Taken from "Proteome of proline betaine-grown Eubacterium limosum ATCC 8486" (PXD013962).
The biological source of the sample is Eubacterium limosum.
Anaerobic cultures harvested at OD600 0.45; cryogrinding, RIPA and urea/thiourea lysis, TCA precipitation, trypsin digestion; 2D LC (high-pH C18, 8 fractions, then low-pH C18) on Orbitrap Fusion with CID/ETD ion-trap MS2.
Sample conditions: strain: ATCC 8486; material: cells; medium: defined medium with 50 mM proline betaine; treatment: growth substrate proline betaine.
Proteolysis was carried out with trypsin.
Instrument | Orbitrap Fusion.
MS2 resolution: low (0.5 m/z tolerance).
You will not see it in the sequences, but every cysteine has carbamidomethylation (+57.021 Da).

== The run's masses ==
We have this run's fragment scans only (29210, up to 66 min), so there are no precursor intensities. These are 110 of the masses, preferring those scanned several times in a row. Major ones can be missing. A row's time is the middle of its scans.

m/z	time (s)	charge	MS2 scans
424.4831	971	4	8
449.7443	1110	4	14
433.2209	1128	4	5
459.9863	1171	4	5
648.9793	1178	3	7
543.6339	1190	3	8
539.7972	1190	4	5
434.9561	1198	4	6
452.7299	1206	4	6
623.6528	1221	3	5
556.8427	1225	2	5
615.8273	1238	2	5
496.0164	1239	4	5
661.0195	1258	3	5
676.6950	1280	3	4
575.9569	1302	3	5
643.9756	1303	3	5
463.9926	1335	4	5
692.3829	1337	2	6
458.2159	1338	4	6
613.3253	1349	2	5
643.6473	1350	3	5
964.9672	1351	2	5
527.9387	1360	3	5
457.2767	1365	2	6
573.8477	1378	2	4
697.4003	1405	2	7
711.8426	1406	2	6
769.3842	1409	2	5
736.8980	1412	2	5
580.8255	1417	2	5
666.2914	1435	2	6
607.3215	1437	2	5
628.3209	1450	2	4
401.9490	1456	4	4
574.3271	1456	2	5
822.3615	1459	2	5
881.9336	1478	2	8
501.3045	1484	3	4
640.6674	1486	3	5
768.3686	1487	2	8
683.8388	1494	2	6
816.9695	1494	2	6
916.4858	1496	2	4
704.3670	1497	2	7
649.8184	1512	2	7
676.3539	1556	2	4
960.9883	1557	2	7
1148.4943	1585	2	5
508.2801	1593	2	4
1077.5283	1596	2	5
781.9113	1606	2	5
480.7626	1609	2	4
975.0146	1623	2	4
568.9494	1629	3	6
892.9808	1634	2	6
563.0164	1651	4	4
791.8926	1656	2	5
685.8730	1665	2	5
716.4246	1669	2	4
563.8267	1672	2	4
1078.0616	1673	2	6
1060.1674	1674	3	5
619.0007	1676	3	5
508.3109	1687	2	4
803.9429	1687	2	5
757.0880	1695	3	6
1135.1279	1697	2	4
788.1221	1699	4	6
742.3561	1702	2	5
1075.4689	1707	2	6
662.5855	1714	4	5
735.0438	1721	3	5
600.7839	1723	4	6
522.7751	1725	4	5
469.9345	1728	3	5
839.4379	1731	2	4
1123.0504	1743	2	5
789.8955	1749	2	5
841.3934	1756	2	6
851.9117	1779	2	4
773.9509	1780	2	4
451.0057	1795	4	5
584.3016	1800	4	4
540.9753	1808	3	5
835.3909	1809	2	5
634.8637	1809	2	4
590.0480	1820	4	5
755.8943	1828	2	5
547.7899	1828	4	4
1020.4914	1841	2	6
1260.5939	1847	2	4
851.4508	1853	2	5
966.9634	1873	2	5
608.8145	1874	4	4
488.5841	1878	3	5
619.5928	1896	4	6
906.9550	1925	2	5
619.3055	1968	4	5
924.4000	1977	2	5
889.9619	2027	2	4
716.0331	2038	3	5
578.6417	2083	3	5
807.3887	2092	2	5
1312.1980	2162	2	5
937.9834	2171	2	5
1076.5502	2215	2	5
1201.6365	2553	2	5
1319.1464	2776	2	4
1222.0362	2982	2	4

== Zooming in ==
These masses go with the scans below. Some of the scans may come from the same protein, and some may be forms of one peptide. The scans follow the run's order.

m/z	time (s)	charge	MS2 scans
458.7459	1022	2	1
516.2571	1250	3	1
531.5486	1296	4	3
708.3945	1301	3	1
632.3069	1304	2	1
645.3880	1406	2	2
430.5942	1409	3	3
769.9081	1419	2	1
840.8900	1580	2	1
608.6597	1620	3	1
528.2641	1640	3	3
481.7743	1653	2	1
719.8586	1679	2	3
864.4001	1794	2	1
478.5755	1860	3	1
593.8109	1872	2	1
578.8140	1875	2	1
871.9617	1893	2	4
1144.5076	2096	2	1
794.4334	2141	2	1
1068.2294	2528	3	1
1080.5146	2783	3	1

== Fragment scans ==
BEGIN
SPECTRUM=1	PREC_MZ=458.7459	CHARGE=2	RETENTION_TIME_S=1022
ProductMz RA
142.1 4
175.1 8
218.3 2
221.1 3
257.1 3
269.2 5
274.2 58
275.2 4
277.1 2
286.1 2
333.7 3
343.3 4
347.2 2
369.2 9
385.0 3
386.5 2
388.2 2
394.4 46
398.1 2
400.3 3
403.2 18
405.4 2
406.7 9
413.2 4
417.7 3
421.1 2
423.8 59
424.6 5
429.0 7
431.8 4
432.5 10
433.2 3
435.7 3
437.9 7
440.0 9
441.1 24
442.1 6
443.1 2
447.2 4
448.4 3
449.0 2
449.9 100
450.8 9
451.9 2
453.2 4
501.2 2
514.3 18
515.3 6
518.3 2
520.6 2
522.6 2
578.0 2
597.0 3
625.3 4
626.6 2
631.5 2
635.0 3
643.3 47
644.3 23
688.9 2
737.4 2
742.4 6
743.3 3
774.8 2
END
Ion assignments: 175.1 = y(1); 269.2 = b(2)-17; 274.2 = y(2); 286.1 = b(2); 394.4 = y(6)^2; 403.2 = y(3); 449.9 = precursor-18^2; 501.2 = y(4)-17; 514.3 = b(4); 515.3 = b(4) M+1; 518.3 = y(4); 625.3 = b(5)-18; 643.3 = b(5); 644.3 = b(5) M+1; 742.4 = b(6); 743.3 = b(6) M+1
Potential peptides: {"ERLDEVR": "99%"}

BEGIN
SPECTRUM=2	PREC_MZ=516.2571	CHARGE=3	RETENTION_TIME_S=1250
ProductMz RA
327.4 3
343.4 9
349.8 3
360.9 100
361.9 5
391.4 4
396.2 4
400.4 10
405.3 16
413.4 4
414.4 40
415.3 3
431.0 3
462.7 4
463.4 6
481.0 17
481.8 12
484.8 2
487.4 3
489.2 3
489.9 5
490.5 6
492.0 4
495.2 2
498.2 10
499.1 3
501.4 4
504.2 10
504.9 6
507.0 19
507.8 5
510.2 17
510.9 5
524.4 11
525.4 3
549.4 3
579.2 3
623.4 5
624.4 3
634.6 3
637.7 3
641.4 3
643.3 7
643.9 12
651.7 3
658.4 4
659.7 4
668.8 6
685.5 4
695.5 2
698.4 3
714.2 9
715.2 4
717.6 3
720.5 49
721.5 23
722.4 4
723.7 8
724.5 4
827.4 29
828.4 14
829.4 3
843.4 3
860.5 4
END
Ion assignments: 343.4 = y(3)-18; 360.9 = y(6)^2; 405.3 = b(7)-18^2; 414.4 = b(7)^2; 524.4 = y(4); 525.4 = y(4) M+1; 698.4 = b(6); 720.5 = y(6); 721.5 = y(6) M+1; 827.4 = b(7); 828.4 = b(7) M+1
Potential peptides: {"LCHETGEPVYITK": "99%"}

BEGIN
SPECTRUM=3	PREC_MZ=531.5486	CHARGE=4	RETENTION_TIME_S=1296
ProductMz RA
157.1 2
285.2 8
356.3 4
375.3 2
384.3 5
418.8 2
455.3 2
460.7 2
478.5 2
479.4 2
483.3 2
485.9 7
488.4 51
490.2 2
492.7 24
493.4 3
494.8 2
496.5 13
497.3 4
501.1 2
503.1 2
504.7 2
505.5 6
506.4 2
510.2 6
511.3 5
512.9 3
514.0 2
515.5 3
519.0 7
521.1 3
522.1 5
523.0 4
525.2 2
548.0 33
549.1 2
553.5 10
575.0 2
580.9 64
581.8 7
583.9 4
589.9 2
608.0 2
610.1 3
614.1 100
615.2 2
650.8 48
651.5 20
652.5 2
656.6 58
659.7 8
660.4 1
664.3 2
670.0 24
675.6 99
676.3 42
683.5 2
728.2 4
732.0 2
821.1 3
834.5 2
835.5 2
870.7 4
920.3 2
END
Ion assignments: 157.1 = b(2); 285.2 = b(3); 375.3 = y(3); 384.3 = b(4); 490.2 = y(4); 548.0 = y(14)^3; 553.5 = y(9)^2; 580.9 = y(15)^3; 610.1 = y(10)^2; 614.1 = y(16)^3; 651.5 = b(7)-18; 652.5 = b(7)-18 M+1; 656.6 = y(17)^3; 659.7 = y(11)^2 or b(18)^3; 675.6 = y(18)^3; 821.1 = y(14)^2; 834.5 = y(7)-18; 870.7 = y(15)^2; 920.3 = y(16)^2
Potential peptides: {"VGQVVSVHVIPRPHQDVEK": "99%"}

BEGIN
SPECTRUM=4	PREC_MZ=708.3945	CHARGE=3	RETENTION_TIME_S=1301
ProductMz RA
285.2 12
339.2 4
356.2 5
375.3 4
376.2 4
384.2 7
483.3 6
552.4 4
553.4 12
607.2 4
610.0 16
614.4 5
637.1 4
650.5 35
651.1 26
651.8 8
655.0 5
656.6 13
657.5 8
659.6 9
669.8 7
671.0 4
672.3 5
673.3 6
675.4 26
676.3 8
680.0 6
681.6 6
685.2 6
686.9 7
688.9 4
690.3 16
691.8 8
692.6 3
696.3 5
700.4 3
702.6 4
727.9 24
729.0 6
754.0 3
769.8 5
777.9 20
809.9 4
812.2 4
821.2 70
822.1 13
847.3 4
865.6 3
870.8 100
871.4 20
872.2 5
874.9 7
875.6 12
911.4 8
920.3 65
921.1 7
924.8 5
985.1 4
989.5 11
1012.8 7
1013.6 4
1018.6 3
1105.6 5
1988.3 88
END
The same neutral mass as scan 3, at another charge and at about the same time. The peaks in common include that scan's y(3), y(9)^2, y(10)^2, y(14)^2, y(15)^2, y(16)^2, y(17)^3 and y(18)^3.
Ion assignments: 285.2 = b(3); 356.2 = a(4); 375.3 = y(3); 384.2 = b(4); 483.3 = b(5); 552.4 = b(6)-18; 553.4 = y(9)^2; 610.0 = y(10)^2; 650.5 = y(11)-18^2 or y(17)-18^3; 656.6 = y(17)^3; 659.6 = y(11)^2; 675.4 = y(18)^3; 685.2 = b(13)^2; 702.6 = precursor-18^3; 727.9 = y(12)^2; 821.2 = y(14)^2; 870.8 = y(15)^2; 874.9 = b(16)^2; 911.4 = y(16)-18^2 or y(16)-17^2; 920.3 = y(16)^2; 924.8 = b(17)^2; 989.5 = b(18)^2; 1012.8 = y(18)^2; 1018.6 = b(10); 1105.6 = y(9)
Potential peptides: {"VGQVVSVHVIPRPHQDVEK": "99%"}

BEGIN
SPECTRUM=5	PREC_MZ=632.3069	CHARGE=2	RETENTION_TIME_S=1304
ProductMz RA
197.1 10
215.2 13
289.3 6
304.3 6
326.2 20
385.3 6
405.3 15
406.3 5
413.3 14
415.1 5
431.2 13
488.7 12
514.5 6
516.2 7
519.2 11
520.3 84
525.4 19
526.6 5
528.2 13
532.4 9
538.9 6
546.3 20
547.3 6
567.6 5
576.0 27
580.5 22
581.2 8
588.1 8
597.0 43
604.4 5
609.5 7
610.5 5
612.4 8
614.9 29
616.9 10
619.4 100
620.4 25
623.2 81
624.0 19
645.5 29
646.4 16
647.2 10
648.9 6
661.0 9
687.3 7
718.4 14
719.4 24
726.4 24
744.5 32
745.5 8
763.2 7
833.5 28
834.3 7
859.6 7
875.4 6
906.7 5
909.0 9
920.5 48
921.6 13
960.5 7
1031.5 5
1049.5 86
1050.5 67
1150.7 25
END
Ion assignments: 197.1 = b(2)-18; 215.2 = b(2); 304.3 = y(2); 326.2 = b(3)-18; 405.3 = y(3); 406.3 = y(3) M+1; 413.3 = b(4)-18; 431.2 = b(4); 520.3 = y(4); 525.4 = y(9)^2; 528.2 = b(5)-18; 546.3 = b(5); 547.3 = b(5) M+1; 576.0 = y(10)^2; 619.4 = y(5); 620.4 = y(5) M+1; 623.2 = precursor-18^2; 645.5 = b(6); 646.4 = b(6) M+1; 718.4 = y(6); 726.4 = b(7)-18; 744.5 = b(7); 745.5 = b(7) M+1; 833.5 = y(7); 834.3 = y(7) M+1; 920.5 = y(8); 921.6 = y(8) M+1; 960.5 = b(9); 1031.5 = y(9)-18; 1049.5 = y(9); 1050.5 = y(9) M+1; 1150.7 = y(10)
Potential peptides: {"ITESDVVDTER": "99%"}

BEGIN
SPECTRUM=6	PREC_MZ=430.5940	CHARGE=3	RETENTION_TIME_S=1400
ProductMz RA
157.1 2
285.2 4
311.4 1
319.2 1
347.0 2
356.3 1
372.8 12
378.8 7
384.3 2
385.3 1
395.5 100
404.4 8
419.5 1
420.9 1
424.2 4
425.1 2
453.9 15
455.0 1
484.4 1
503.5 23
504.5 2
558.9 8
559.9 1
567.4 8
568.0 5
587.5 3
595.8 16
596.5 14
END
Against scan 4, the neutral mass is about 833.40 Da lighter. Shared peaks include that scan's b(3) and b(4). Moved by the same mass, divided by the ion's charge: scan 4's y(14)^2 to 404.4 (y(7)^2 here), y(15)^2 to 453.9 (y(8)^2 here), y(16)^2 to 503.5 (y(9)^2 here), y(17)^3 to 378.8 (y(10)^3 here), y(18)^2 to 595.8 (y(11)^2 here).
Ion assignments: 285.2 = b(3); 378.8 = y(10)^3; 384.3 = b(4); 404.4 = y(7)^2; 453.9 = y(8)^2; 503.5 = y(9)^2; 567.4 = y(10)^2; 595.8 = y(11)^2
Potential peptides: {"VGQVVSVHVIPR": "99%"}

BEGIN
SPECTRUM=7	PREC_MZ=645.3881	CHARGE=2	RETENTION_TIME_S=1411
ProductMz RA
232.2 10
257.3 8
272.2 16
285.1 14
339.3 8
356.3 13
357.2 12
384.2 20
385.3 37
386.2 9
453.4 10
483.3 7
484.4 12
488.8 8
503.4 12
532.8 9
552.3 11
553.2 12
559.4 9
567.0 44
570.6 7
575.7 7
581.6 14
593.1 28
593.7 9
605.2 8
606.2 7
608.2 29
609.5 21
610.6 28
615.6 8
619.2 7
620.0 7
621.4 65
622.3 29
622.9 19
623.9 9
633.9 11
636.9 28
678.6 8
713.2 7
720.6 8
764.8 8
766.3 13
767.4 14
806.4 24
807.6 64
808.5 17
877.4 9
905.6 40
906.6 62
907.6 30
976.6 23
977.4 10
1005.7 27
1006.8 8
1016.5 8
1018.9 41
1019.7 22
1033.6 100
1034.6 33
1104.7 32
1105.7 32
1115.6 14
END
The same neutral mass as scan 6, in a different charge state and at about the same time. Recurring here: scan 6's b(3), b(4) and y(9)^2.
Ion assignments: 257.3 = a(3); 272.2 = y(2); 285.1 = b(3); 356.3 = a(4); 384.2 = b(4); 385.3 = y(3); 386.2 = y(3) M+1; 483.3 = b(5); 484.4 = y(4); 503.4 = y(9)^2; 552.3 = b(6)-18; 570.6 = b(6); 621.4 = y(5); 622.3 = y(5) M+1; 720.6 = y(6); 806.4 = b(8); 807.6 = y(7); 808.5 = y(7) M+1; 905.6 = b(9); 906.6 = y(8); 907.6 = y(8) M+1; 1005.7 = y(9); 1006.8 = y(9) M+1; 1115.6 = b(11)
Potential peptides: {"VGQVVSVHVIPR": "99%"}

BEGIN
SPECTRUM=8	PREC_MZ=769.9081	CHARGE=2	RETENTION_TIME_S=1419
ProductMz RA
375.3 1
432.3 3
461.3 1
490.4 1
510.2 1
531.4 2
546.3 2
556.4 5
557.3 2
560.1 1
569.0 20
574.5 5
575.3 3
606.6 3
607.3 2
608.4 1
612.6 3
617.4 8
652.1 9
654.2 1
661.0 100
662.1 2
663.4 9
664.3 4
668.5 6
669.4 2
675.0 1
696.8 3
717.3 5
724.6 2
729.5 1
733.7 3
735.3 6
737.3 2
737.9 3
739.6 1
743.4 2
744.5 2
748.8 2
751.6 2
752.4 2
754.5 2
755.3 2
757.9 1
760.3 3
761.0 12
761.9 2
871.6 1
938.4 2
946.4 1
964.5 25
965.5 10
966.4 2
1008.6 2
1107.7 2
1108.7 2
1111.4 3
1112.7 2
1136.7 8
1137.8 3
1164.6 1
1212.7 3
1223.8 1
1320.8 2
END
Ion assignments: 432.3 = y(4); 531.4 = y(5); 569.0 = y(11)^2; 612.6 = y(12)^2; 652.1 = y(13)-18^2; 661.0 = y(13)^2; 668.5 = y(6); 669.4 = y(6) M+1; 755.3 = b(8)-17; 761.0 = precursor-18^2; 1107.7 = b(11); 1108.7 = b(11) M+1
Potential peptides: {"FAPSPTGNVHVGSLR": "99%"}

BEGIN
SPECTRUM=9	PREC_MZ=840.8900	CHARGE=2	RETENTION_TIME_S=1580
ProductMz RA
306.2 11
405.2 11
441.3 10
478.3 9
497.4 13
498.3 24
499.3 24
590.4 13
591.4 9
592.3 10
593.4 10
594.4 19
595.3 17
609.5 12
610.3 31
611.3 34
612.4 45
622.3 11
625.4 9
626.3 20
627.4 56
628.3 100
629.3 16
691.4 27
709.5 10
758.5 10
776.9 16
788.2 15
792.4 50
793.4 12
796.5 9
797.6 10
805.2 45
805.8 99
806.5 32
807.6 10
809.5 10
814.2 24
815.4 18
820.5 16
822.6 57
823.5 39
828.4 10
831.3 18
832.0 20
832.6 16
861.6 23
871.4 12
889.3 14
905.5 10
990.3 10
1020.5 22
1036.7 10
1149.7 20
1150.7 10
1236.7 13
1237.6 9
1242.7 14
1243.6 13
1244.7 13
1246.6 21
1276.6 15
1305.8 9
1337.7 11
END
Ion assignments: 306.2 = y(2); 405.2 = y(3); 590.4 = y(5); 691.4 = y(6); 792.4 = y(7); 793.4 = y(7) M+1; 832.0 = precursor-18^2; 871.4 = b(8)-18; 889.3 = b(8); 905.5 = y(8); 990.3 = b(9); 1020.5 = y(9); 1149.7 = y(10); 1150.7 = y(10) M+1; 1236.7 = y(11); 1237.6 = y(11) M+1; 1276.6 = b(12); 1337.7 = y(12)
Potential peptides: {"EDVTSEDITTNAVMR": "99%"}

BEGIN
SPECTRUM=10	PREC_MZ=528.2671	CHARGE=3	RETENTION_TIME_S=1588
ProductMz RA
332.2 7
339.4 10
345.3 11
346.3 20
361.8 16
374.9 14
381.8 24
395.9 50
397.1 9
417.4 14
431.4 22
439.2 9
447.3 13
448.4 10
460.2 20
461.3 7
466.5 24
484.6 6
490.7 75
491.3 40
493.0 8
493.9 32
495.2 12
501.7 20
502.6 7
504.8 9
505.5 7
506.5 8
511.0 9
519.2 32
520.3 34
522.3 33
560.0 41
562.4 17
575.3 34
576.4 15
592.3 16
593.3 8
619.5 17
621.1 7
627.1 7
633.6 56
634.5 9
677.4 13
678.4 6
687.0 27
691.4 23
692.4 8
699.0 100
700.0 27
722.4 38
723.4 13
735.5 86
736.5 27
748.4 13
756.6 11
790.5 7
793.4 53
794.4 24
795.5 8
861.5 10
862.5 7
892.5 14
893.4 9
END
Ion assignments: 345.3 = y(3); 346.3 = b(6)^2; 361.8 = y(6)^2; 395.9 = b(7)^2; 431.4 = b(8)^2; 460.2 = y(4); 461.3 = y(4) M+1; 490.7 = y(13)^3; 504.8 = b(9)^2; 522.3 = precursor-18^3; 562.4 = b(10)^2; 575.3 = y(5); 576.4 = y(5) M+1; 592.3 = b(5); 687.0 = y(12)^2; 691.4 = b(6); 692.4 = b(6) M+1; 722.4 = y(6); 723.4 = y(6) M+1; 735.5 = y(13)^2; 790.5 = b(7); 793.4 = y(7); 794.4 = y(7) M+1; 861.5 = b(8); 862.5 = b(8) M+1; 892.5 = y(8); 893.4 = y(8) M+1
Potential peptides: {"LPEDHVVAFDDAVR": "99%"}

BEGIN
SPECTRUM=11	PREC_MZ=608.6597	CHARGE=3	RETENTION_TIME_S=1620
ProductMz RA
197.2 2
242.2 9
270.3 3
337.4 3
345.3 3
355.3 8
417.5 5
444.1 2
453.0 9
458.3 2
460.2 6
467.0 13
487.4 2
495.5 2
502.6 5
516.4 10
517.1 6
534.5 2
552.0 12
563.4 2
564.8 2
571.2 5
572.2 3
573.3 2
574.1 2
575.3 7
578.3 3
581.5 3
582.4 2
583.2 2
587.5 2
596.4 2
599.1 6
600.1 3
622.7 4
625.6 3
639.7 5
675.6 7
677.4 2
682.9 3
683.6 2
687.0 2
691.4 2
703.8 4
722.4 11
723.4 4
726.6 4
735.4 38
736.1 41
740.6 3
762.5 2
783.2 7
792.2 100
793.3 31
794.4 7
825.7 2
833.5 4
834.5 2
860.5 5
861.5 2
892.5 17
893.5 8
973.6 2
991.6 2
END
Relative to scan 10, the neutral mass is about 241.18 Da heavier. The peaks in common include scan 10's y(3), y(4), y(5), y(6), y(8) and y(13)^2. Moved by the same mass, divided by the ion's charge: scan 10's b(5) to 833.5 (b(7) here), b(6)^2 to 467.0 (b(8)^2 here), b(7)^2 to 516.4 (b(9)^2 here), b(8)^2 to 552.0 (b(10)^2 here), b(10)^2 to 682.9 (b(12)^2 here).
Ion assignments: 242.2 = b(2); 337.4 = b(3)-18; 345.3 = y(3); 355.3 = b(3); 460.2 = y(4); 467.0 = b(8)^2; 516.4 = b(9)^2; 552.0 = b(10)^2; 575.3 = y(5); 581.5 = b(5); 682.9 = b(12)^2; 722.4 = y(6); 723.4 = y(6) M+1; 735.4 = y(13)^2; 740.6 = b(13)^2; 792.2 = y(14)^2; 825.7 = b(15)^2; 833.5 = b(7); 834.5 = b(7) M+1; 892.5 = y(8); 893.5 = y(8) M+1; 991.6 = y(9)
Potential peptides: {"LKLPEDHVVAFDDAVR": "99%"}

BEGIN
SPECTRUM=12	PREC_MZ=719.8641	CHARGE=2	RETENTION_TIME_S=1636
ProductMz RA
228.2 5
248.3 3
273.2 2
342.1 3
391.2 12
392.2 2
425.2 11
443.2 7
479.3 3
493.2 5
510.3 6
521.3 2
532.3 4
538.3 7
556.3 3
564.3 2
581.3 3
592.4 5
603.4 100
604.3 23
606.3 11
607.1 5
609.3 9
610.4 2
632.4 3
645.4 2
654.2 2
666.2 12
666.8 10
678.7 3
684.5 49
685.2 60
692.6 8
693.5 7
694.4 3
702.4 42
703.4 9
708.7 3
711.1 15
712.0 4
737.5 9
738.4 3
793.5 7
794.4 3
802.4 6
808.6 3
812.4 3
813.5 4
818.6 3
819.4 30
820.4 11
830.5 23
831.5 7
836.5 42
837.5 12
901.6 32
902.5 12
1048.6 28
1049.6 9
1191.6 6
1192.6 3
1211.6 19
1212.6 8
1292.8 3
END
Ion assignments: 228.2 = b(2); 248.3 = y(2); 391.2 = b(3); 392.2 = b(3) M+1; 510.3 = a(4); 521.3 = b(4)-17; 538.3 = b(4); 581.3 = a(5); 592.4 = b(5)-17; 603.4 = y(5); 604.3 = y(5) M+1; 606.3 = y(10)^2; 609.3 = b(5); 610.4 = b(5) M+1; 702.4 = y(6); 703.4 = y(6) M+1; 711.1 = precursor-18^2; 737.5 = b(6); 738.4 = b(6) M+1; 808.6 = a(7); 812.4 = y(7)-18; 813.5 = y(7)-17; 818.6 = b(7)-18; 819.4 = b(7)-17; 820.4 = b(7)-17 M+1; 830.5 = y(7); 831.5 = y(7) M+1; 836.5 = b(7); 837.5 = b(7) M+1; 901.6 = y(8); 902.5 = y(8) M+1; 1048.6 = y(9); 1049.6 = y(9) M+1; 1191.6 = b(10); 1192.6 = b(10) M+1; 1211.6 = y(10); 1212.6 = y(10) M+1; 1292.8 = b(11)
Potential peptides: {"LNYFAQVPEETK": "99%"}

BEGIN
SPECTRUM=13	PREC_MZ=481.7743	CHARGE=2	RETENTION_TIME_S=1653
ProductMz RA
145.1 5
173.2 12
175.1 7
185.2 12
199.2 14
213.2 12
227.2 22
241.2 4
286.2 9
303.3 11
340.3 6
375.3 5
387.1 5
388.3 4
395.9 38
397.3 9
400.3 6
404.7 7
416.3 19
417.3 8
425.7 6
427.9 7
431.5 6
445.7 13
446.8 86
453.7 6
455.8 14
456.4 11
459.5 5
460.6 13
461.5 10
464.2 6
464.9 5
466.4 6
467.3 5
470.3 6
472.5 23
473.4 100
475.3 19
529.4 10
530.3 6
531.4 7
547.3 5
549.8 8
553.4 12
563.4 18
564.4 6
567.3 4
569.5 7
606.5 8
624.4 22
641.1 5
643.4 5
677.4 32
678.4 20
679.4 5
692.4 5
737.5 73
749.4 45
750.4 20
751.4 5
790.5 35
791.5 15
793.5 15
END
Ion assignments: 145.1 = a(2); 173.2 = b(2); 175.1 = y(1); 286.2 = b(3); 303.3 = y(2); 395.9 = y(6)^2; 400.3 = b(4); 416.3 = y(3); 417.3 = y(3) M+1; 529.4 = b(5)-18; 547.3 = b(5); 563.4 = y(4); 564.4 = y(4) M+1; 643.4 = b(6)-17; 677.4 = y(5); 790.5 = y(6); 791.5 = y(6) M+1
Potential peptides: {"TALNFLQR": "99%"}

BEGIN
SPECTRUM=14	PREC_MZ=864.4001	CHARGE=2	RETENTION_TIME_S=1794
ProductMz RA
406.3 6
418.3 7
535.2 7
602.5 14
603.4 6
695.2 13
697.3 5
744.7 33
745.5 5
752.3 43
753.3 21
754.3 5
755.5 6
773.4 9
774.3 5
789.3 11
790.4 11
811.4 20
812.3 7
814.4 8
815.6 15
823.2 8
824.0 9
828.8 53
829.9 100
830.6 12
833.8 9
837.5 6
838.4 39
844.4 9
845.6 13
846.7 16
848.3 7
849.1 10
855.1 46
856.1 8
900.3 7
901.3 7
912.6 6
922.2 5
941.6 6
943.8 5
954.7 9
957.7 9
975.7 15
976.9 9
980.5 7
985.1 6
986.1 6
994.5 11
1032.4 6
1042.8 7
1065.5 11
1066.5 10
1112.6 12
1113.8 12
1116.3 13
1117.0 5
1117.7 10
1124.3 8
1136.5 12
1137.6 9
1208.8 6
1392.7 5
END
Ion assignments: 406.3 = y(3); 535.2 = y(4); 695.2 = y(5); 752.3 = y(6); 753.3 = y(6) M+1; 844.4 = b(8)-18; 848.3 = y(7)-17; 855.1 = precursor-18^2; 994.5 = y(8); 1065.5 = y(9); 1136.5 = y(10); 1137.6 = y(10) M+1; 1392.7 = b(13)
Potential peptides: {"TTLFQAAELGCEACR via the M+1 peak": "99%"}

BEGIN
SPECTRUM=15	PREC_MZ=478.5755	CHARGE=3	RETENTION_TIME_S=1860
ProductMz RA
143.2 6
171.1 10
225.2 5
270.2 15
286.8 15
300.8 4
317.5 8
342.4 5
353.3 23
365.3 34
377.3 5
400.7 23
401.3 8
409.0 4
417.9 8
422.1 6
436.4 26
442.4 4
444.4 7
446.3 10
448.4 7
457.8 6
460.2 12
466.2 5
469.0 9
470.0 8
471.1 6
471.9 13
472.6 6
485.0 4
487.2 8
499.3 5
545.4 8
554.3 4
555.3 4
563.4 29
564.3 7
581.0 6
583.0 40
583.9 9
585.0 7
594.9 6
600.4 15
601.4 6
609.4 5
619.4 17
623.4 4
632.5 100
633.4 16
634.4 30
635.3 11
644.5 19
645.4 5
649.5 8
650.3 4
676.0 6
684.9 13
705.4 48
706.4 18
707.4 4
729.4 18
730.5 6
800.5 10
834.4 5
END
Ion assignments: 143.2 = a(2); 171.1 = b(2); 270.2 = b(3); 353.3 = y(7)^2; 365.3 = b(7)^2; 377.3 = y(3); 400.7 = b(8)^2; 417.9 = y(8)^2; 436.4 = b(9)^2; 448.4 = y(4); 487.2 = b(5); 545.4 = y(10)-18^2 or y(5)-18; 554.3 = y(10)^2; 563.4 = y(5); 564.3 = y(5) M+1; 583.0 = y(11)^2; 594.9 = b(12)^2; 600.4 = b(6); 601.4 = b(6) M+1; 632.5 = y(12)^2; 634.4 = y(6); 635.3 = y(6) M+1; 644.5 = b(13)^2; 705.4 = y(7); 706.4 = y(7) M+1; 729.4 = b(7); 730.5 = b(7) M+1; 800.5 = b(8); 834.4 = y(8)
Potential peptides: {"GLVGCIEAADAMVK": "99%"}

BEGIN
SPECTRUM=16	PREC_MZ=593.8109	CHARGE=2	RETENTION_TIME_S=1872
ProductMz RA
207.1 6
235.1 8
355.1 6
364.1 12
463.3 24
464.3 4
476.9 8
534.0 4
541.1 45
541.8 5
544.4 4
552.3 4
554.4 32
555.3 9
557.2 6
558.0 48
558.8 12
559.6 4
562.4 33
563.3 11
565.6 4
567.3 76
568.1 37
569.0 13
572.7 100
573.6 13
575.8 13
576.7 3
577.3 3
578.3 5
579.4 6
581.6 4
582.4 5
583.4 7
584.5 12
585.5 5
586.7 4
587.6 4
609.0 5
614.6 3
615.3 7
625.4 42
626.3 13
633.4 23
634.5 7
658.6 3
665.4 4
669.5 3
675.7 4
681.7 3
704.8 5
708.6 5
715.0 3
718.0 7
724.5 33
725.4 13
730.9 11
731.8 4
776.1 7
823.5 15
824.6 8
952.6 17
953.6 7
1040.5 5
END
Ion assignments: 207.1 = a(2); 235.1 = b(2); 364.1 = b(3); 463.3 = b(4); 464.3 = b(4) M+1; 476.9 = y(8)^2; 544.4 = b(5)-18; 554.4 = y(4); 555.3 = y(4) M+1; 562.4 = b(5); 563.3 = b(5) M+1; 615.3 = b(6)-18; 625.4 = y(5); 626.3 = y(5) M+1; 633.4 = b(6); 634.5 = b(6) M+1; 724.5 = y(6); 725.4 = y(6) M+1; 823.5 = y(7); 824.6 = y(7) M+1; 952.6 = y(8); 953.6 = y(8) M+1; 1040.5 = b(9)
Potential peptides: {"SFEVVAPYFK": "99%"}

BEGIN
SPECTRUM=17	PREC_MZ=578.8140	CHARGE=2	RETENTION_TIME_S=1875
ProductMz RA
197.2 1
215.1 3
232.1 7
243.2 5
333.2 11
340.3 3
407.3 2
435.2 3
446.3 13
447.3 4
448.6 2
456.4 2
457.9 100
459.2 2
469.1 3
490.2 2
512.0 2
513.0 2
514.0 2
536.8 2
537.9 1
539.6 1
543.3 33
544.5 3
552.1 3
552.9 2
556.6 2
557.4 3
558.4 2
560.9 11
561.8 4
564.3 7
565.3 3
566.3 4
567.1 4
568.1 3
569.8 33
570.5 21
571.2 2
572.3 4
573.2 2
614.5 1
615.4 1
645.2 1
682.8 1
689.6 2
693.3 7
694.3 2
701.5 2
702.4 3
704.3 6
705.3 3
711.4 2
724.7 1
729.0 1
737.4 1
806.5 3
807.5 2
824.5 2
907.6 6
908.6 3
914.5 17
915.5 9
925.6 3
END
Ion assignments: 232.1 = y(2); 243.2 = b(2); 333.2 = y(3); 340.3 = b(3); 435.2 = b(4)-18; 446.3 = y(4); 447.3 = y(4) M+1; 457.9 = y(8)^2; 557.4 = y(5)-18; 564.3 = b(5)-18; 565.3 = b(5)-18 M+1; 569.8 = precursor-18^2; 693.3 = b(6)-18; 694.3 = b(6)-18 M+1; 704.3 = y(6); 705.3 = y(6) M+1; 711.4 = b(6); 806.5 = b(7)-18; 824.5 = b(7); 907.6 = b(8)-18; 908.6 = b(8)-18 M+1; 914.5 = y(8); 915.5 = y(8) M+1; 925.6 = b(8)
Potential peptides: {"ELPIEELTGR": "99%"}

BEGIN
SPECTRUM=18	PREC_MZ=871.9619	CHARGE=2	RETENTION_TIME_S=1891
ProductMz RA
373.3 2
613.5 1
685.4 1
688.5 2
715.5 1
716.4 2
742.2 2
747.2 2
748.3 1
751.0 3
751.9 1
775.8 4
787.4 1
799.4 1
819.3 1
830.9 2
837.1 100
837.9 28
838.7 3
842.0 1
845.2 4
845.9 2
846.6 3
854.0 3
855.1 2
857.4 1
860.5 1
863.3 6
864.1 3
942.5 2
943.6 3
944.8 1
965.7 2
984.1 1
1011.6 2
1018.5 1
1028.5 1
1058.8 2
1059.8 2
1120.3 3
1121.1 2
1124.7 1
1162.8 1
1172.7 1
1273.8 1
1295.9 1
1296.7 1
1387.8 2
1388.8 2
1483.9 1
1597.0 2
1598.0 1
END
Ion assignments: 742.2 = y(13)-18^2; 751.0 = y(13)^2; 863.3 = precursor-18^2; 943.6 = y(8); 944.8 = y(8) M+1; 1011.6 = b(9)-17; 1058.8 = y(9); 1059.8 = y(9) M+1; 1387.8 = y(12); 1388.8 = y(12) M+1
Potential peptides: {"IEINTNDLDDQVLIK": "90%"}

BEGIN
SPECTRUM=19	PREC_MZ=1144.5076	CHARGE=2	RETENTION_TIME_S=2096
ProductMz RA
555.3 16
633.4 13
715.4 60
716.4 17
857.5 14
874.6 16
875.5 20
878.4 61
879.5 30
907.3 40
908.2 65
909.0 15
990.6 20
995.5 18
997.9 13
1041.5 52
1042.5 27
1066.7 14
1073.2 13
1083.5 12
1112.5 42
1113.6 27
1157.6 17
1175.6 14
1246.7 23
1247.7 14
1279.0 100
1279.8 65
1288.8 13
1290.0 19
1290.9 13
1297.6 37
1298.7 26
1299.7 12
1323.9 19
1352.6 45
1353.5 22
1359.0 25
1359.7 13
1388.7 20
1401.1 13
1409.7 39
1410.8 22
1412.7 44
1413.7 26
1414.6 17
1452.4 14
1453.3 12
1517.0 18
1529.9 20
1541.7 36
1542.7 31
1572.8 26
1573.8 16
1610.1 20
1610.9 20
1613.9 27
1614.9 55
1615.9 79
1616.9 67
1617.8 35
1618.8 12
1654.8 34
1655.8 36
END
Ion assignments: 555.3 = y(4); 633.4 = b(5); 715.4 = y(5); 716.4 = y(5) M+1; 857.5 = b(7)-18; 875.5 = b(7); 878.4 = y(6); 879.5 = y(6) M+1; 990.6 = b(8); 1041.5 = y(7); 1042.5 = y(7) M+1; 1112.5 = y(8); 1113.6 = y(8) M+1; 1157.6 = b(10)-18; 1175.6 = b(10); 1246.7 = b(11); 1247.7 = b(11) M+1; 1297.6 = y(10); 1298.7 = y(10) M+1; 1409.7 = b(12); 1410.8 = b(12) M+1; 1412.7 = y(11); 1413.7 = y(11) M+1; 1541.7 = y(12); 1542.7 = y(12) M+1; 1572.8 = b(13); 1573.8 = b(13) M+1; 1654.8 = y(13); 1655.8 = y(13) M+1
Potential peptides: {"YIDQLLEN(deam)GQAYYCFCTK via the M+1 peak": "55%", "YIDQLLEDGQAYYCFCTK via the M+1 peak": "30%"}

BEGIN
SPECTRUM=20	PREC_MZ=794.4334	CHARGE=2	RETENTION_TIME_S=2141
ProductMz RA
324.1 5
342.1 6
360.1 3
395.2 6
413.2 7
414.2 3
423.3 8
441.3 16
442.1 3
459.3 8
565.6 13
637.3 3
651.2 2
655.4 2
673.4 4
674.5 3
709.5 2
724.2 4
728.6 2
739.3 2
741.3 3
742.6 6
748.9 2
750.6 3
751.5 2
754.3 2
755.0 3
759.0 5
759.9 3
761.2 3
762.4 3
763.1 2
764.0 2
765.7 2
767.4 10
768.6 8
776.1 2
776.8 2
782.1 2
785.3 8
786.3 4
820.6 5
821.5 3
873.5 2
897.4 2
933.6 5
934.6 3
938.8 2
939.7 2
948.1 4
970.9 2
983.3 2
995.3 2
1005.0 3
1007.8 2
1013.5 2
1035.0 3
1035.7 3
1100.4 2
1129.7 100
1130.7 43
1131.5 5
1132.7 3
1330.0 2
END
Ion assignments: 342.1 = b(3)-18; 360.1 = b(3); 441.3 = b(4)-18; 442.1 = b(4)-18 M+1; 459.3 = b(4); 565.6 = y(10)^2; 637.3 = b(6)-18; 673.4 = y(6); 750.6 = b(7)-18; 785.3 = precursor-18^2; 820.6 = y(7); 821.5 = y(7) M+1; 897.4 = b(8)-18; 933.6 = y(8); 934.6 = y(8) M+1; 1129.7 = y(10); 1130.7 = y(10) M+1
Potential peptides: {"EETVPVLFNALVEK": "99%"}

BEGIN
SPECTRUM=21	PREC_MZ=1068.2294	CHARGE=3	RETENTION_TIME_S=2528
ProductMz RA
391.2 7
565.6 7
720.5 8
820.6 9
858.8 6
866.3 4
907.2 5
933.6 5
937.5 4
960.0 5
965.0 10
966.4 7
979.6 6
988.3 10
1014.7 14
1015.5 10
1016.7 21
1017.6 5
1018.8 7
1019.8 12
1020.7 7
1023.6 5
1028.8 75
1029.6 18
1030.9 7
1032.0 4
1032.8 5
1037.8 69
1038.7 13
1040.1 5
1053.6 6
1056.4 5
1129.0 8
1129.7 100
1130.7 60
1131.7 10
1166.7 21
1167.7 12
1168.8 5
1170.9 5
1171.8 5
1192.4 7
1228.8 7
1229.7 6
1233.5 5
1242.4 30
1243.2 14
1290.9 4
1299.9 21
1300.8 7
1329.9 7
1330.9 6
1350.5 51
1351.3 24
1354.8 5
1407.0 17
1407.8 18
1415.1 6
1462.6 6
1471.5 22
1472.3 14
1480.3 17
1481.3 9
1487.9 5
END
Against scan 20, this peptide measures about 1614.81 Da heavier. Recurring here: scan 20's y(7), y(8) and y(10).
Ion assignments: 391.2 = b(3); 720.5 = b(6); 820.6 = y(7); 858.8 = y(15)^2; 933.6 = y(8); 937.5 = b(16)^2; 988.3 = b(17)^2; 1014.7 = y(9)-18; 1015.5 = y(9)-18 M+1; 1028.8 = b(18)-18^2 or y(18)^2; 1032.8 = y(9); 1037.8 = b(18)^2; 1129.7 = y(10); 1130.7 = y(10) M+1; 1192.4 = b(21)^2; 1228.8 = y(11); 1229.7 = y(11) M+1; 1242.4 = y(22)^2; 1299.9 = y(23)^2; 1329.9 = y(12); 1330.9 = y(12) M+1; 1350.5 = y(24)^2; 1407.0 = y(25)^2; 1471.5 = y(26)^2; 1487.9 = b(13)
Potential peptides: {"NFEITDPESLDILKEETVPVLFNALVEK": "99%"}

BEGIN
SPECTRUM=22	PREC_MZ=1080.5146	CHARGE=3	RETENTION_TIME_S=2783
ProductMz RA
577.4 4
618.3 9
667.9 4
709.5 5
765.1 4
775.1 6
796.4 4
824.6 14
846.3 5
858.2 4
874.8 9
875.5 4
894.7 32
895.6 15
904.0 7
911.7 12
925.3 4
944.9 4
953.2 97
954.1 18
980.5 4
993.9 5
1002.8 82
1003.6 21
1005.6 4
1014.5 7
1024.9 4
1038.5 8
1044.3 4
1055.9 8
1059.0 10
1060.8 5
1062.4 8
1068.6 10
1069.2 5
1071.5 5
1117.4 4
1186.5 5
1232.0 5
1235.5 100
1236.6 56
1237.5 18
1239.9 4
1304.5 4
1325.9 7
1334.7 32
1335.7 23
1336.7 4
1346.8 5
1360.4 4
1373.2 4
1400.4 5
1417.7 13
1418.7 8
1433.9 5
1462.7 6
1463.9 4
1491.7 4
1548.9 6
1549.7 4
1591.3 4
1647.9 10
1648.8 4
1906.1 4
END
Ion assignments: 577.4 = y(5); 618.3 = y(11)^2; 667.9 = y(12)^2; 796.4 = y(15)^2; 824.6 = b(15)^2; 874.8 = b(16)^2; 894.7 = b(17)-18^2; 911.7 = y(17)^2; 953.2 = b(18)^2; 1002.8 = b(19)^2; 1235.5 = y(11); 1236.6 = y(11) M+1; 1304.5 = b(12); 1334.7 = y(12); 1335.7 = y(12) M+1; 1417.7 = b(13); 1418.7 = b(13) M+1; 1548.9 = b(14); 1647.9 = b(15); 1648.8 = b(15) M+1
Potential peptides: {"YEEGAVENLLDALMVTGVVPDEGLFEEDGK via the M+1 peak": "90%"}

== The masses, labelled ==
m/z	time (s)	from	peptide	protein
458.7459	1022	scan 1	ERLDEVR	gltX
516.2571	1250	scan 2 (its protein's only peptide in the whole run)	LCHETGEPVYITK	Antitoxin (A0AAC9QRG3) (rests on one peptide)
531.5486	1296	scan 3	VGQVVSVHVIPRPHQDVEK	pduA
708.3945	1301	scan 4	VGQVVSVHVIPRPHQDVEK	pduA
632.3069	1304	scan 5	ITESDVVDTER	gltX
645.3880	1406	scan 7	VGQVVSVHVIPR	pduA
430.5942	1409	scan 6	VGQVVSVHVIPR	pduA
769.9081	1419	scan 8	FAPSPTGNVHVGSLR	gltX
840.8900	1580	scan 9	EDVTSEDITTNAVMR	nadC
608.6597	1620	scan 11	LKLPEDHVVAFDDAVR	gltX
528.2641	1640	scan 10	LPEDHVVAFDDAVR	gltX
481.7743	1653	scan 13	TALNFLQR	nadC
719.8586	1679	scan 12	LNYFAQVPEETK	gltX
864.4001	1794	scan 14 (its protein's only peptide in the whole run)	TTLFQAAELGCEACR via the M+1 peak	Uncharacterized protein (A0AAC9QXG4) (rests on one peptide)
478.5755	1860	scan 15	GLVGCIEAADAMVK	pduA
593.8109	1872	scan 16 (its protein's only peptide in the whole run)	SFEVVAPYFK	Uncharacterized protein (A0AAC9QXG4) (rests on one peptide)
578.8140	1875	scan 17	ELPIEELTGR	gltX
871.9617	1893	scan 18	IEINTNDLDDQVLIK	gltX
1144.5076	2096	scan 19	YIDQLLEN(deam)GQAYYCFCTK via the M+1 peak (uncertain)	gltX, if the peptide is right
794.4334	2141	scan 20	EETVPVLFNALVEK	gltX
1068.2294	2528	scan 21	NFEITDPESLDILKEETVPVLFNALVEK	gltX
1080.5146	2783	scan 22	YEEGAVENLLDALMVTGVVPDEGLFEEDGK via the M+1 peak	gltX

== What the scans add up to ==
- Scans 1, 5, 8, 10, 11, 12, 17, 18, 20, 21 and 22: 11 peptides of Glutamate--tRNA ligase (gltX, A0ABT5UKU7). These scans cover residues 6-20, 48-77, 117-123, 161-176, 179-193, 333-342, 376-387 and 393-431 of its 494 residues. Scan 19 may belong here too.
- Scans 3, 4, 6, 7 and 15: 3 peptides of Ethanolamine utilization protein EutM (pduA, A0A0U3FC86). These scans cover residues 13-26 and 68-86 of its 91 residues.
- Scans 9 and 13: 2 peptides of nicotinate-nucleotide diphosphorylase (carboxylating) (nadC, A0ABT5UYE4). These scans cover residues 21-35 and 103-110 of its 286 residues.
- Scans 14 and 16: 2 peptides of Uncharacterized protein (B2M23_19195, A0AAC9QXG4). These scans cover residues 9-18 and 72-86 of its 131 residues.